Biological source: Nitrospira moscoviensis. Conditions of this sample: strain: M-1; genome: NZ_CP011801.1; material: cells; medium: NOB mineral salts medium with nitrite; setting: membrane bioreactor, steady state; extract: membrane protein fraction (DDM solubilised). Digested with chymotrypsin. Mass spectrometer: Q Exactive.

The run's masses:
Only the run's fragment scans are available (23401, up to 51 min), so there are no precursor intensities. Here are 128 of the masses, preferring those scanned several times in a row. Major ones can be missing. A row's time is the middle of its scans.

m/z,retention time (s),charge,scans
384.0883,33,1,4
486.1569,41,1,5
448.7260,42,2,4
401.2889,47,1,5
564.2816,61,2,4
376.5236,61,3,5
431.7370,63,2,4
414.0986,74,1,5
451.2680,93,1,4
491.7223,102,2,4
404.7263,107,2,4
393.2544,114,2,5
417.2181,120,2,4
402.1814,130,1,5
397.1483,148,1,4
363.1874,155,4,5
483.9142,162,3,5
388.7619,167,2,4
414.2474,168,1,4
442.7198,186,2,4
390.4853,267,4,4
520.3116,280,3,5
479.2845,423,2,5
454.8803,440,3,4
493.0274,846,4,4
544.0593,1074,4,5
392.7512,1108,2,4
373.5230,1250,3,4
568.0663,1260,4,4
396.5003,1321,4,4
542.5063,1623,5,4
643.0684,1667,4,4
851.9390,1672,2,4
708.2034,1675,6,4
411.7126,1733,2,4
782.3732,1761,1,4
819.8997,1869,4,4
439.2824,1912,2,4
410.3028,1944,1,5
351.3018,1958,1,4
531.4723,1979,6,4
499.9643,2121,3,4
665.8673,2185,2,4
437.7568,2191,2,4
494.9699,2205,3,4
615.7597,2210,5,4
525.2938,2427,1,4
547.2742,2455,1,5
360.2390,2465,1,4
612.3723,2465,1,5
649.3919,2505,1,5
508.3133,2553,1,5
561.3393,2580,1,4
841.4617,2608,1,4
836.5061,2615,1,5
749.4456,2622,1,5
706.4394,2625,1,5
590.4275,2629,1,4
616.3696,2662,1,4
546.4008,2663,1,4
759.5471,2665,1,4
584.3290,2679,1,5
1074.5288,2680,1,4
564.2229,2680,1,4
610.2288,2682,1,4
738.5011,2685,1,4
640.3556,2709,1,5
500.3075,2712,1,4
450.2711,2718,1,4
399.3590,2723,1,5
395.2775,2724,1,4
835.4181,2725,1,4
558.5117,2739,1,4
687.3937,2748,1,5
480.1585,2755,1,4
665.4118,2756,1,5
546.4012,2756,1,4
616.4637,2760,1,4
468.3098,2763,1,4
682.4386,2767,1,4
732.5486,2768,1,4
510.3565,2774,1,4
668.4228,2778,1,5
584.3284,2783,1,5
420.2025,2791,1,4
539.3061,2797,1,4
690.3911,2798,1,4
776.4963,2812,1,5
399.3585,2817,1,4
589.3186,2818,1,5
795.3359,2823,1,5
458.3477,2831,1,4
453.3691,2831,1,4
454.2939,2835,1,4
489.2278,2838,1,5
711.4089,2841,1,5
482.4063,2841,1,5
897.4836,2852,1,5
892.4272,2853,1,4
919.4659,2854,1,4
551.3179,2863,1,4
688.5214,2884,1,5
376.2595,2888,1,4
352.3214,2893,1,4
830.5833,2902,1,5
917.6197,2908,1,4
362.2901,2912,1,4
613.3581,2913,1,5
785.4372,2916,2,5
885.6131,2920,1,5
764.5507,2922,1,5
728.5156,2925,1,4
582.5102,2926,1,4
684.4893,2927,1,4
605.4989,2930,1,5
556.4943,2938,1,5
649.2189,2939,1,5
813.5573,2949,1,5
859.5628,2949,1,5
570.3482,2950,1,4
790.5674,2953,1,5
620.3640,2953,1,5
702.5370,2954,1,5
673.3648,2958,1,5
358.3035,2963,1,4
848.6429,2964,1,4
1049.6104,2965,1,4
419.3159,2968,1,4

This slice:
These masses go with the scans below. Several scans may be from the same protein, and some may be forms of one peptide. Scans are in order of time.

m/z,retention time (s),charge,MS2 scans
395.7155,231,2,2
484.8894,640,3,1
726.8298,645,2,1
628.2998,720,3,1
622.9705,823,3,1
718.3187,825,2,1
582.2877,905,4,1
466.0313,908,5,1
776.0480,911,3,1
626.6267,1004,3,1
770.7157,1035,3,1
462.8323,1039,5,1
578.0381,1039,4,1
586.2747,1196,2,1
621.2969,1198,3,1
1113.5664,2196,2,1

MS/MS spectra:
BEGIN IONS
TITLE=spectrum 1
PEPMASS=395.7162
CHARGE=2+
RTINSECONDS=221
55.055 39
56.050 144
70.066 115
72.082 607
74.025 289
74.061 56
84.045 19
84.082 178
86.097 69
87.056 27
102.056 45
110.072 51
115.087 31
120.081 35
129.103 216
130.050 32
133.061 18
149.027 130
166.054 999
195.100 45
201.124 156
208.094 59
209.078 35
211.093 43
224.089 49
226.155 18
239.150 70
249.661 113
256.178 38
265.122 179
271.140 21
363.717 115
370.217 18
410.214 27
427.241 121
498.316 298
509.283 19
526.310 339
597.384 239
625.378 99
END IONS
Interpretation: VRNGVVM(ox)
Match confidence: 0.99
Interpreted peaks: 166.054: y1 | 72.082: V immonium | 526.310: b5 | 498.316: a5 | 597.384: a6 | 265.122: y2 | 201.124: y2-CH4SO | 427.241: b4 | 363.717: prec-CH4SO²⁺ | 625.378: b6 | 239.150: b2-NH3 | 102.056: y1-CH4SO | 256.178: b2 | 410.214: b4-NH3 | 87.056: N immonium | 271.140: NGV internal | 509.283: b5-NH3 | 370.217: b3

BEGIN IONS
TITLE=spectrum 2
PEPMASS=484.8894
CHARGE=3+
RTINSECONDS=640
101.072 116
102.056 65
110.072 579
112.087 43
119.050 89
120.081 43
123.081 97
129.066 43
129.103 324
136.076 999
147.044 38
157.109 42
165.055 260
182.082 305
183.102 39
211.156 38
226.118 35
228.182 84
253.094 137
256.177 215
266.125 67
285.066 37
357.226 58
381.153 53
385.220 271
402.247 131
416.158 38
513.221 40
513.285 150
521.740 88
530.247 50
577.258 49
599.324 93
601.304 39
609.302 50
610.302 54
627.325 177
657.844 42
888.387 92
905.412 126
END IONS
Interpretation: RVEQNYDHQTY
Match confidence: 0.99
Interpreted peaks: 136.076: Y immonium | 110.072: H immonium | 182.082: y1 | 385.220: b3 | 256.177: b2 | 627.325: b5 | 513.285: b4 | 253.094: DH internal | 905.412: b7 | 101.072: Q immonium | 599.324: a5 | 888.387: b7-NH3 | 521.740: b8²⁺ | 228.182: a2 | 266.125: HQ internal | 102.056: E immonium | 357.226: a3 | 610.302: b5-NH3 | 381.153: DHQ internal | 577.258: b9-NH3²⁺ | 112.087: R-NH3 immonium | 513.221: b8-NH3²⁺ | 416.158: YDH internal

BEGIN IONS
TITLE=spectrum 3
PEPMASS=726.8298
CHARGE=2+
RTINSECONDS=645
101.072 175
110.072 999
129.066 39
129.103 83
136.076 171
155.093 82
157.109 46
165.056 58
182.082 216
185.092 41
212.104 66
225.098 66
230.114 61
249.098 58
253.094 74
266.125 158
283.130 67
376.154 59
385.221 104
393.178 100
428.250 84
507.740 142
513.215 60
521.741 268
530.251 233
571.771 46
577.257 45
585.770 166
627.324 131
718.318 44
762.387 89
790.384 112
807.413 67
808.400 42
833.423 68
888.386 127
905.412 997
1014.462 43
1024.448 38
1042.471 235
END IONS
Same neutral mass as scan 2, in a different charge state and at about the same time. Shared peaks include that scan's b3, b5, b7, b8²⁺ and y1.
Interpretation: RVEQNYDHQTY
Match confidence: 0.99
Interpreted peaks: 110.072: H immonium | 905.412: b7 | 521.741: b8²⁺ | 1042.471: b8 | 182.082: y1 | 101.072: Q immonium | 136.076: Y immonium | 585.770: b9²⁺ | 266.125: HQ internal | 627.324: b5 | 888.386: b7-NH3 | 790.384: b6 | 385.221: b3 | 393.178: y3-H2O | 762.387: a6 | 253.094: DH internal | 283.130: y2 | 212.104: QT-H2O internal | 225.098: DH-CO internal | 230.114: QT internal | 577.257: b9-NH3²⁺ | 718.318: prec-NH3²⁺

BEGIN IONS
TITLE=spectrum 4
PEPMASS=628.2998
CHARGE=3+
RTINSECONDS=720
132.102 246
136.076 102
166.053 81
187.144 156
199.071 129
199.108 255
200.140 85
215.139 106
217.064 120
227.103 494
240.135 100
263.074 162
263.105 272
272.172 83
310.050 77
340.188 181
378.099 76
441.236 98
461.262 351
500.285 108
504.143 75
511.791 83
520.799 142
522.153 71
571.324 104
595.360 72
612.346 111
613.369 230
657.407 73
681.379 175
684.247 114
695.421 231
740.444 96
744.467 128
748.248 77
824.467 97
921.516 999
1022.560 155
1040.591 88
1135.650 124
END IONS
Interpretation: M(ox)DDGSPELTPETKRKY
Match confidence: 0.99
Interpreted peaks: 921.516: y7 | 227.103: PE internal | 461.262: y7²⁺ | 199.108: TP internal | 695.421: y5 | 340.188: PEL internal | 681.379: y11²⁺ | 263.074: b2 | 187.144: LT-CO internal | 1022.560: y8 | 199.071: b2-CH4SO | 1135.650: y9 | 684.247: b7-CH4SO | 612.346: PETKR internal | 215.139: LT internal | 136.076: Y immonium | 441.236: PELT internal | 824.467: y6 | 740.444: PETKRK internal | 511.791: y8²⁺ | 748.248: b7 | 378.099: b3 | 504.143: b5-H2O | 522.153: b5

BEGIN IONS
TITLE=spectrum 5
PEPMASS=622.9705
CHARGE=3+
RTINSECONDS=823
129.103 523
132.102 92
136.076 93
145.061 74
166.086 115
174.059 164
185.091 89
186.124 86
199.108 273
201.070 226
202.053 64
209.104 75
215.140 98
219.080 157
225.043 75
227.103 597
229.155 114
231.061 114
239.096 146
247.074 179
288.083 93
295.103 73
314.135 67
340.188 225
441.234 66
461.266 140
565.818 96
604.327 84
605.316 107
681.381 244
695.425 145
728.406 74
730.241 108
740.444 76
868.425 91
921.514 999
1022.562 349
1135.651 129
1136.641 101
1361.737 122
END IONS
Relative to scan 4, the neutral mass is about 15.99 Da lighter. Shared peaks include that scan's y5, y7, y7²⁺, y8, y9 and y11²⁺.
Interpretation: MDDGSPELTPETKRKY
Match confidence: 0.90
Interpreted peaks: 921.514: y7 | 1022.562: y8 | 681.381: y11²⁺ | 340.188: PEL internal | 247.074: b2 | 219.080: a2 | 695.425: y5 | 461.266: y7²⁺ | 1135.651: y9 | 1361.737: y11 | 288.083: DDG internal | 136.076: Y immonium | 868.425: y15²⁺ | 740.444: PETKRK internal | 314.135: SPE internal | 441.234: PELT internal

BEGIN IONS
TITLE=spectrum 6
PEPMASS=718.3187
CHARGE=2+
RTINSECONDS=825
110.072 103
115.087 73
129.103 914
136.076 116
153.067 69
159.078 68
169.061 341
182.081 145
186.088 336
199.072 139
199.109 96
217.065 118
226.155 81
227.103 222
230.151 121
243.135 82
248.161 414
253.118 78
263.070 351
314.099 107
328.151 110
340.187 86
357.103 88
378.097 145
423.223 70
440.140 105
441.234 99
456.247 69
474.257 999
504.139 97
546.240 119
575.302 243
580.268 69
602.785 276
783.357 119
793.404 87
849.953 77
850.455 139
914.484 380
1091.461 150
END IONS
Compared with scan 4, the neutral mass is about 447.25 Da lighter. Recurring here: that scan's b2 and b3. Moved by the same mass: that scan's y5 to 248.161 (y2 here), y7 to 474.257 (y4 here), y8 to 575.302 (y5 here).
Interpretation: M(ox)DDGSPELTPETK
Match confidence: 0.99
Interpreted peaks: 474.257: y4 | 129.103: y1-H2O | 248.161: y2 | 914.484: y8 | 263.070: b2 | 575.302: y5 | 378.097: b3 | 199.072: b2-CH4SO | 230.151: y2-H2O | 328.151: TPE internal | 314.099: b3-CH4SO | 441.234: PELT internal | 504.139: b5-H2O | 340.187: PEL internal | 456.247: y4-H2O

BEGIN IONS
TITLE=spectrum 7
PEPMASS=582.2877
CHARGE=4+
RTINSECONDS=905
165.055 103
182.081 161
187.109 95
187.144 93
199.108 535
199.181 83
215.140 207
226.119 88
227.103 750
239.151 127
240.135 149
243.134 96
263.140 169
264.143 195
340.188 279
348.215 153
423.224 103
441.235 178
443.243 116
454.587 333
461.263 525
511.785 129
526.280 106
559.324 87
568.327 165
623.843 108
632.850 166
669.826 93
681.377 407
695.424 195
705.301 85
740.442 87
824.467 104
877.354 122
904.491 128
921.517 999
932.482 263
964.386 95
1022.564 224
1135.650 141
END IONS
Interpretation: KQWM(ox)DDGSPELTPETKRKY isolated at M+1
Match confidence: 0.99
Interpreted peaks: 921.517: y7 | 227.103: PE internal | 199.108: TP internal | 461.263: y7²⁺ | 681.377: y11²⁺ | 454.587: y11³⁺ | 340.188: PEL internal | 1022.564: y8 | 215.140: LT internal | 695.424: y5 | 441.235: PELT internal | 632.850: y10²⁺ | 568.327: y9²⁺ | 182.081: y1 | 348.215: y5²⁺ | 240.135: b2-NH3 | 1135.650: y9 | 511.785: y8²⁺ | 904.491: y7-NH3 | 239.151: b2-H2O | 877.354: b7 | 443.243: b3 | 623.843: y10-H2O²⁺ | 526.280: b4-CH4SO | 824.467: y6 | 243.134: EL internal | 964.386: b8 | 187.144: LT-CO internal | 559.324: y9-H2O²⁺ | 740.442: PETKRK internal | 705.301: b5

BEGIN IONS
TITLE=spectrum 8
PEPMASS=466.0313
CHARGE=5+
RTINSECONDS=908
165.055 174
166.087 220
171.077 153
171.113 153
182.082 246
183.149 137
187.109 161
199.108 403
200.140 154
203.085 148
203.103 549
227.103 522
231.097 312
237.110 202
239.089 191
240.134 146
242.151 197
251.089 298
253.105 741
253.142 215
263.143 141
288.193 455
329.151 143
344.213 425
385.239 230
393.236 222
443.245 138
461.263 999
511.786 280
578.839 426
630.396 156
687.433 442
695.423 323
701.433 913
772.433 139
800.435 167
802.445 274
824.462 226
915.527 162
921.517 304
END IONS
Interpretation: KQWM(ox)DDGSPELTPETKRKY isolated at M+1
Match confidence: 0.90
Interpreted peaks: 461.263: y7²⁺ | 695.423: y5 | 921.517: y7 | 511.786: y8²⁺ | 182.082: y1 | 824.462: y6 | 240.134: b2-NH3 | 443.245: b3

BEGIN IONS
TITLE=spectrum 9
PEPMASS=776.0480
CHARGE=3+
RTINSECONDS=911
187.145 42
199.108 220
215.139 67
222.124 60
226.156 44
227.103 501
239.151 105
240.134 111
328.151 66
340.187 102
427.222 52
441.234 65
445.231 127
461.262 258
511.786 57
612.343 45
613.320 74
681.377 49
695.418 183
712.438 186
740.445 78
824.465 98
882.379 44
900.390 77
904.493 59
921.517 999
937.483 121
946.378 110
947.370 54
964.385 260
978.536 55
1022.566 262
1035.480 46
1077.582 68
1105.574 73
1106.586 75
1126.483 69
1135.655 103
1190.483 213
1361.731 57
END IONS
Interpretation: KQWM(ox)DDGSPELTPETKRKY isolated at M+1
Match confidence: 0.90
Interpreted peaks: 921.517: y7 | 227.103: PE internal | 1022.566: y8 | 964.385: b8 | 461.262: y7²⁺ | 199.108: TP internal | 1190.483: b10 | 695.418: y5 | 240.134: b2-NH3 | 946.378: b8-H2O | 239.151: b2-H2O | 1135.655: y9 | 340.187: PEL internal | 824.465: y6 | 740.445: PETKRK internal | 900.390: b8-CH4SO | 1126.483: b10-CH4SO | 215.139: LT internal | 328.151: TPE internal | 441.234: PELT internal | 222.124: b3²⁺ | 904.493: y7-NH3 | 511.786: y8²⁺ | 427.222: SPEL internal | 681.377: y11²⁺ | 612.343: PETKR internal | 187.145: LT-CO internal

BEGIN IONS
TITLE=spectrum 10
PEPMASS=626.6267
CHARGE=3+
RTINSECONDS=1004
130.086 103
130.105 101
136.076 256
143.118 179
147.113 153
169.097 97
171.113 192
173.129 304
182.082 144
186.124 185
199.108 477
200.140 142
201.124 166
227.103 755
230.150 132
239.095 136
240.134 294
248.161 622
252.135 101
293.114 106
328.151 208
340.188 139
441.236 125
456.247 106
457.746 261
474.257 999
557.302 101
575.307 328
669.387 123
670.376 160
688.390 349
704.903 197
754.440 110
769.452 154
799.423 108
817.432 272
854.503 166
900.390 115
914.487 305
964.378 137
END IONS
Against scan 6, the neutral mass is about 442.24 Da heavier. Recurring here: scan 6's y2, y4, y5 and y8.
Interpretation: KQWM(ox)DDGSPELTPETK
Match confidence: 0.90
Interpreted peaks: 474.257: y4 | 227.103: PE internal | 248.161: y2 | 199.108: TP internal | 688.390: y6 | 575.307: y5 | 914.487: y8 | 240.134: b2-NH3 | 817.432: y7 | 457.746: y8²⁺ | 328.151: TPE internal | 171.113: TP-CO internal | 670.376: y6-H2O | 147.113: y1 | 340.188: PEL internal | 964.378: b8 | 230.150: y2-H2O | 441.236: PELT internal | 900.390: b8-CH4SO | 799.423: y7-H2O | 456.247: y4-H2O | 130.086: y1-NH3

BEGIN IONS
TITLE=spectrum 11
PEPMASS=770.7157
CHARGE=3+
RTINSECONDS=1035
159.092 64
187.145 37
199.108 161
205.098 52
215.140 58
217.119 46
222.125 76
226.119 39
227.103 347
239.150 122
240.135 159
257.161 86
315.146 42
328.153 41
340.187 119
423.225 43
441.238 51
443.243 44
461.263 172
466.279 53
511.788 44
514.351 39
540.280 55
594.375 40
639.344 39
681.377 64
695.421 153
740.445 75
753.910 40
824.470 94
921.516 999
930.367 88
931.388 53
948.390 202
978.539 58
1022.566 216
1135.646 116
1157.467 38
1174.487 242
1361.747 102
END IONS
Interpretation: KQWMDDGSPELTPETKRKY isolated at M+1
Match confidence: 0.99
Interpreted peaks: 921.516: y7 | 227.103: PE internal | 1174.487: b10 | 1022.566: y8 | 948.390: b8 | 461.263: y7²⁺ | 199.108: TP internal | 240.135: b2-NH3 | 695.421: y5 | 239.150: b2-H2O | 340.187: PEL internal | 1135.646: y9 | 1361.747: y11 | 824.470: y6 | 257.161: b2 | 222.125: b3²⁺ | 740.445: PETKRK internal | 159.092: W immonium | 681.377: y11²⁺ | 215.140: LT internal | 466.279: y3 | 441.238: PELT internal | 511.788: y8²⁺ | 443.243: b3 | 315.146: QW internal | 328.153: TPE internal | 594.375: y4 | 514.351: TKRK internal | 1157.467: b10-NH3 | 187.145: LT-CO internal

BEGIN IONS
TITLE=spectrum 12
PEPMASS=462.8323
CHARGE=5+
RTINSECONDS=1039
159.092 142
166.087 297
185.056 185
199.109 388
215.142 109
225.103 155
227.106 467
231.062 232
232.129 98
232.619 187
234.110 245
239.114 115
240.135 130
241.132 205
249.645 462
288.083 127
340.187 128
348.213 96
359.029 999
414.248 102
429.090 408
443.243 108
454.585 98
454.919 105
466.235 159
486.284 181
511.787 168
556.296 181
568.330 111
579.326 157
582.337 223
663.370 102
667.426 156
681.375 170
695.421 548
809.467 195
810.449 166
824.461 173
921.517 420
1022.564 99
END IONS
Interpretation: KQWMDDGSPELTPETKRKY isolated at M+1
Match confidence: 0.90
Interpreted peaks: 695.421: y5 | 921.517: y7 | 824.461: y6 | 681.375: y11²⁺ | 511.787: y8²⁺ | 159.092: W immonium | 240.135: b2-NH3 | 340.187: PEL internal | 288.083: DDG internal | 568.330: y9²⁺ | 443.243: b3 | 454.919: y11³⁺ 13C | 1022.564: y8 | 454.585: y11³⁺ | 348.213: y5²⁺

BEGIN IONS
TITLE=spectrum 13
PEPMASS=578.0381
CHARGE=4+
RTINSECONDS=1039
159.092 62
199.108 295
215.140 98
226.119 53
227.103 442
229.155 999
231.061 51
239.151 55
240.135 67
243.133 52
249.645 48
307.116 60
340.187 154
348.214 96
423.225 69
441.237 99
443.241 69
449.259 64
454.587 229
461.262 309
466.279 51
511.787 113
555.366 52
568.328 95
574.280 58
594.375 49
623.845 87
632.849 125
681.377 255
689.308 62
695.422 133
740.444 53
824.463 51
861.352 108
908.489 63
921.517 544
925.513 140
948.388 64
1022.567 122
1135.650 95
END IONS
Relative to scan 5, the neutral mass is about 442.23 Da heavier. Shared peaks include scan 5's y5, y7, y7²⁺, y8, y9 and y11²⁺. Moved by the same mass: that scan's b2 to 689.308 (b5 here).
Interpretation: KQWMDDGSPELTPETKRKY
Match confidence: 0.99
Interpreted peaks: 921.517: y7 | 227.103: PE internal | 461.262: y7²⁺ | 199.108: TP internal | 681.377: y11²⁺ | 454.587: y11³⁺ | 340.187: PEL internal | 695.422: y5 | 632.849: y10²⁺ | 1022.567: y8 | 511.787: y8²⁺ | 861.352: b7 | 441.237: PELT internal | 215.140: LT internal | 348.214: y5²⁺ | 1135.650: y9 | 568.328: y9²⁺ | 623.845: y10-H2O²⁺ | 443.241: b3 | 240.135: b2-NH3 | 948.388: b8 | 689.308: b5 | 159.092: W immonium | 574.280: b4 | 239.151: b2-H2O | 740.444: PETKRK internal | 243.133: EL internal | 824.463: y6 | 466.279: y3 | 231.061: DD internal | 594.375: y4

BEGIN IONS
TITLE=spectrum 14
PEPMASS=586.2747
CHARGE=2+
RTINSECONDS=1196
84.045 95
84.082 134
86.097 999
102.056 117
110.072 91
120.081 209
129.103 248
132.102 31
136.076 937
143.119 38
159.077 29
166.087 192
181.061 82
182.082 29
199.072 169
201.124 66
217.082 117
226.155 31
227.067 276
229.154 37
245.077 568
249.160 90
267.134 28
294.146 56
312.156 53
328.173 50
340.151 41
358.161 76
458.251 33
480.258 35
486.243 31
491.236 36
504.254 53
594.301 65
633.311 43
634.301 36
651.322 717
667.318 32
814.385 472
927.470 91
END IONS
Interpretation: EDLYGNRGTF
Match confidence: 0.99
Interpreted peaks: 86.097: L/I immonium | 136.076: Y immonium | 651.322: y6 | 245.077: b2 | 814.385: y7 | 227.067: b2-H2O | 120.081: F immonium | 166.087: y1 | 217.082: a2 | 102.056: a1 | 84.045: E-H2O immonium | 927.470: y8 | 358.161: b3 | 594.301: y5 | 328.173: GNR internal | 633.311: y6-H2O | 340.151: b3-H2O | 634.301: y6-NH3 | 491.236: YGNR internal | 480.258: y4 | 159.077: GT internal | 267.134: y2

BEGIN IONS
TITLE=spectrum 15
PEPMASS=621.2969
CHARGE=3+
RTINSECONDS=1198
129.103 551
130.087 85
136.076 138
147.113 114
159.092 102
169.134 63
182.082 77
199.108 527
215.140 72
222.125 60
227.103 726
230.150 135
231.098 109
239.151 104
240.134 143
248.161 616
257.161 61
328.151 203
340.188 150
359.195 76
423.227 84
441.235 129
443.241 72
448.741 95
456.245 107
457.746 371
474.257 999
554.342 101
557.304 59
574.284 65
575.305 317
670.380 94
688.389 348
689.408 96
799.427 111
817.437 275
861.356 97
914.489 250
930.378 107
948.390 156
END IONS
Relative to scan 10, the neutral mass is about 15.99 Da lighter. The peaks in common include that scan's y1, y2, y4, y5, y6, y7, y8 and y8²⁺. Shifted by that mass: that scan's b8 to 948.390.
Interpretation: KQWMDDGSPELTPETK
Match confidence: 0.99
Interpreted peaks: 474.257: y4 | 227.103: PE internal | 248.161: y2 | 129.103: y1-H2O | 199.108: TP internal | 457.746: y8²⁺ | 688.389: y6 | 575.305: y5 | 817.437: y7 | 914.489: y8 | 328.151: TPE internal | 948.390: b8 | 340.188: PEL internal | 240.134: b2-NH3 | 230.150: y2-H2O | 441.235: PELT internal | 147.113: y1 | 799.427: y7-H2O | 231.098: ET internal | 930.378: b8-H2O | 456.245: y4-H2O | 239.151: b2-H2O | 159.092: W immonium | 861.356: b7 | 448.741: y8-H2O²⁺ | 670.380: y6-H2O | 130.087: y1-NH3 | 359.195: y3-H2O | 215.140: LT internal | 443.241: b3 | 574.284: b4 | 257.161: b2 | 222.125: b3²⁺

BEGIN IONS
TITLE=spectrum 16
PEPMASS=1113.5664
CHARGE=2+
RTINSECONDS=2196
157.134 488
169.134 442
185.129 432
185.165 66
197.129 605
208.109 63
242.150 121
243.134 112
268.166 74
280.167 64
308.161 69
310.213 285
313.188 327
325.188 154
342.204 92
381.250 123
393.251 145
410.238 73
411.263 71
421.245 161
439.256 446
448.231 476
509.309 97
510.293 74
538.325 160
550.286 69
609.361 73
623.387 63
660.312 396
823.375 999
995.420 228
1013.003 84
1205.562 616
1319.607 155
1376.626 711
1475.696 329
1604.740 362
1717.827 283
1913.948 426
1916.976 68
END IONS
Interpretation: ALQPVIEVGNPLGDYPDRSW
Match confidence: 0.99
Interpreted peaks: 823.375: y6 | 1376.626: y12 | 1205.562: y10 | 197.129: PV internal | 157.134: a2 | 448.231: y3 | 439.256: PVIE internal | 169.134: PV-CO internal | 185.129: b2 | 1913.948: y17 | 660.312: y5 | 1604.740: y14 | 1475.696: y13 | 313.188: b3 | 310.213: PVI internal | 1717.827: y15 | 995.420: y8 | 538.325: PVIEV internal | 1319.607: y11 | 325.188: QPV internal | 242.150: LQ internal | 243.134: IE internal | 509.309: b5 | 342.204: VIE internal | 268.166: PLG internal | 410.238: b4 | 1916.976: b18-H2O

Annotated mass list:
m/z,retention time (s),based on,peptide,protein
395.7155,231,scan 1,VRNGVVM(ox),"Putative Nitrite oxidoreductase, alpha subunit (A0A0K2GJY5)"
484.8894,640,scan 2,RVEQNYDHQTY,"Putative Nitrite oxidoreductase, alpha subunit (A0A0K2GJY5)"
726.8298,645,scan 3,RVEQNYDHQTY,"Putative Nitrite oxidoreductase, alpha subunit (A0A0K2GJY5)"
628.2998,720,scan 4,M(ox)DDGSPELTPETKRKY,"Putative Nitrite oxidoreductase, alpha subunit (A0A0K2GJY5)"
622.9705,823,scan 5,MDDGSPELTPETKRKY,"Putative Nitrite oxidoreductase, alpha subunit (A0A0K2GJY5)"
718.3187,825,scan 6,M(ox)DDGSPELTPETK,"Putative Nitrite oxidoreductase, alpha subunit (A0A0K2GJY5)"
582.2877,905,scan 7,KQWM(ox)DDGSPELTPETKRKY isolated at M+1,"Putative Nitrite oxidoreductase, alpha subunit (A0A0K2GJY5)"
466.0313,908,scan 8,KQWM(ox)DDGSPELTPETKRKY isolated at M+1,"Putative Nitrite oxidoreductase, alpha subunit (A0A0K2GJY5)"
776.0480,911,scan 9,KQWM(ox)DDGSPELTPETKRKY isolated at M+1,"Putative Nitrite oxidoreductase, alpha subunit (A0A0K2GJY5)"
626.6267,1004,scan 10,KQWM(ox)DDGSPELTPETK,"Putative Nitrite oxidoreductase, alpha subunit (A0A0K2GJY5)"
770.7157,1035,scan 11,KQWMDDGSPELTPETKRKY isolated at M+1,"Putative Nitrite oxidoreductase, alpha subunit (A0A0K2GJY5)"
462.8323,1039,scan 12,KQWMDDGSPELTPETKRKY isolated at M+1,"Putative Nitrite oxidoreductase, alpha subunit (A0A0K2GJY5)"
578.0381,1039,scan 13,KQWMDDGSPELTPETKRKY,"Putative Nitrite oxidoreductase, alpha subunit (A0A0K2GJY5)"
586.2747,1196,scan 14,EDLYGNRGTF,"Putative Nitrite oxidoreductase, alpha subunit (A0A0K2GJY5)"
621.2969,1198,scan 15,KQWMDDGSPELTPETK,"Putative Nitrite oxidoreductase, alpha subunit (A0A0K2GJY5)"
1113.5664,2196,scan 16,ALQPVIEVGNPLGDYPDRSW,"Putative Nitrite oxidoreductase, alpha subunit (A0A0K2GJY5)"

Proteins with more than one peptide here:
- Scans 1, 2, 3, 4, 5, 6, 7, 8, 9, 10, 11, 12, 13, 14, 15 and 16: 8 peptides of Putative Nitrite oxidoreductase, alpha subunit (NITMOv2_4538, A0A0K2GJY5). These scans cover residues 30-49, 81-108 and 141-159 of its 1145 residues.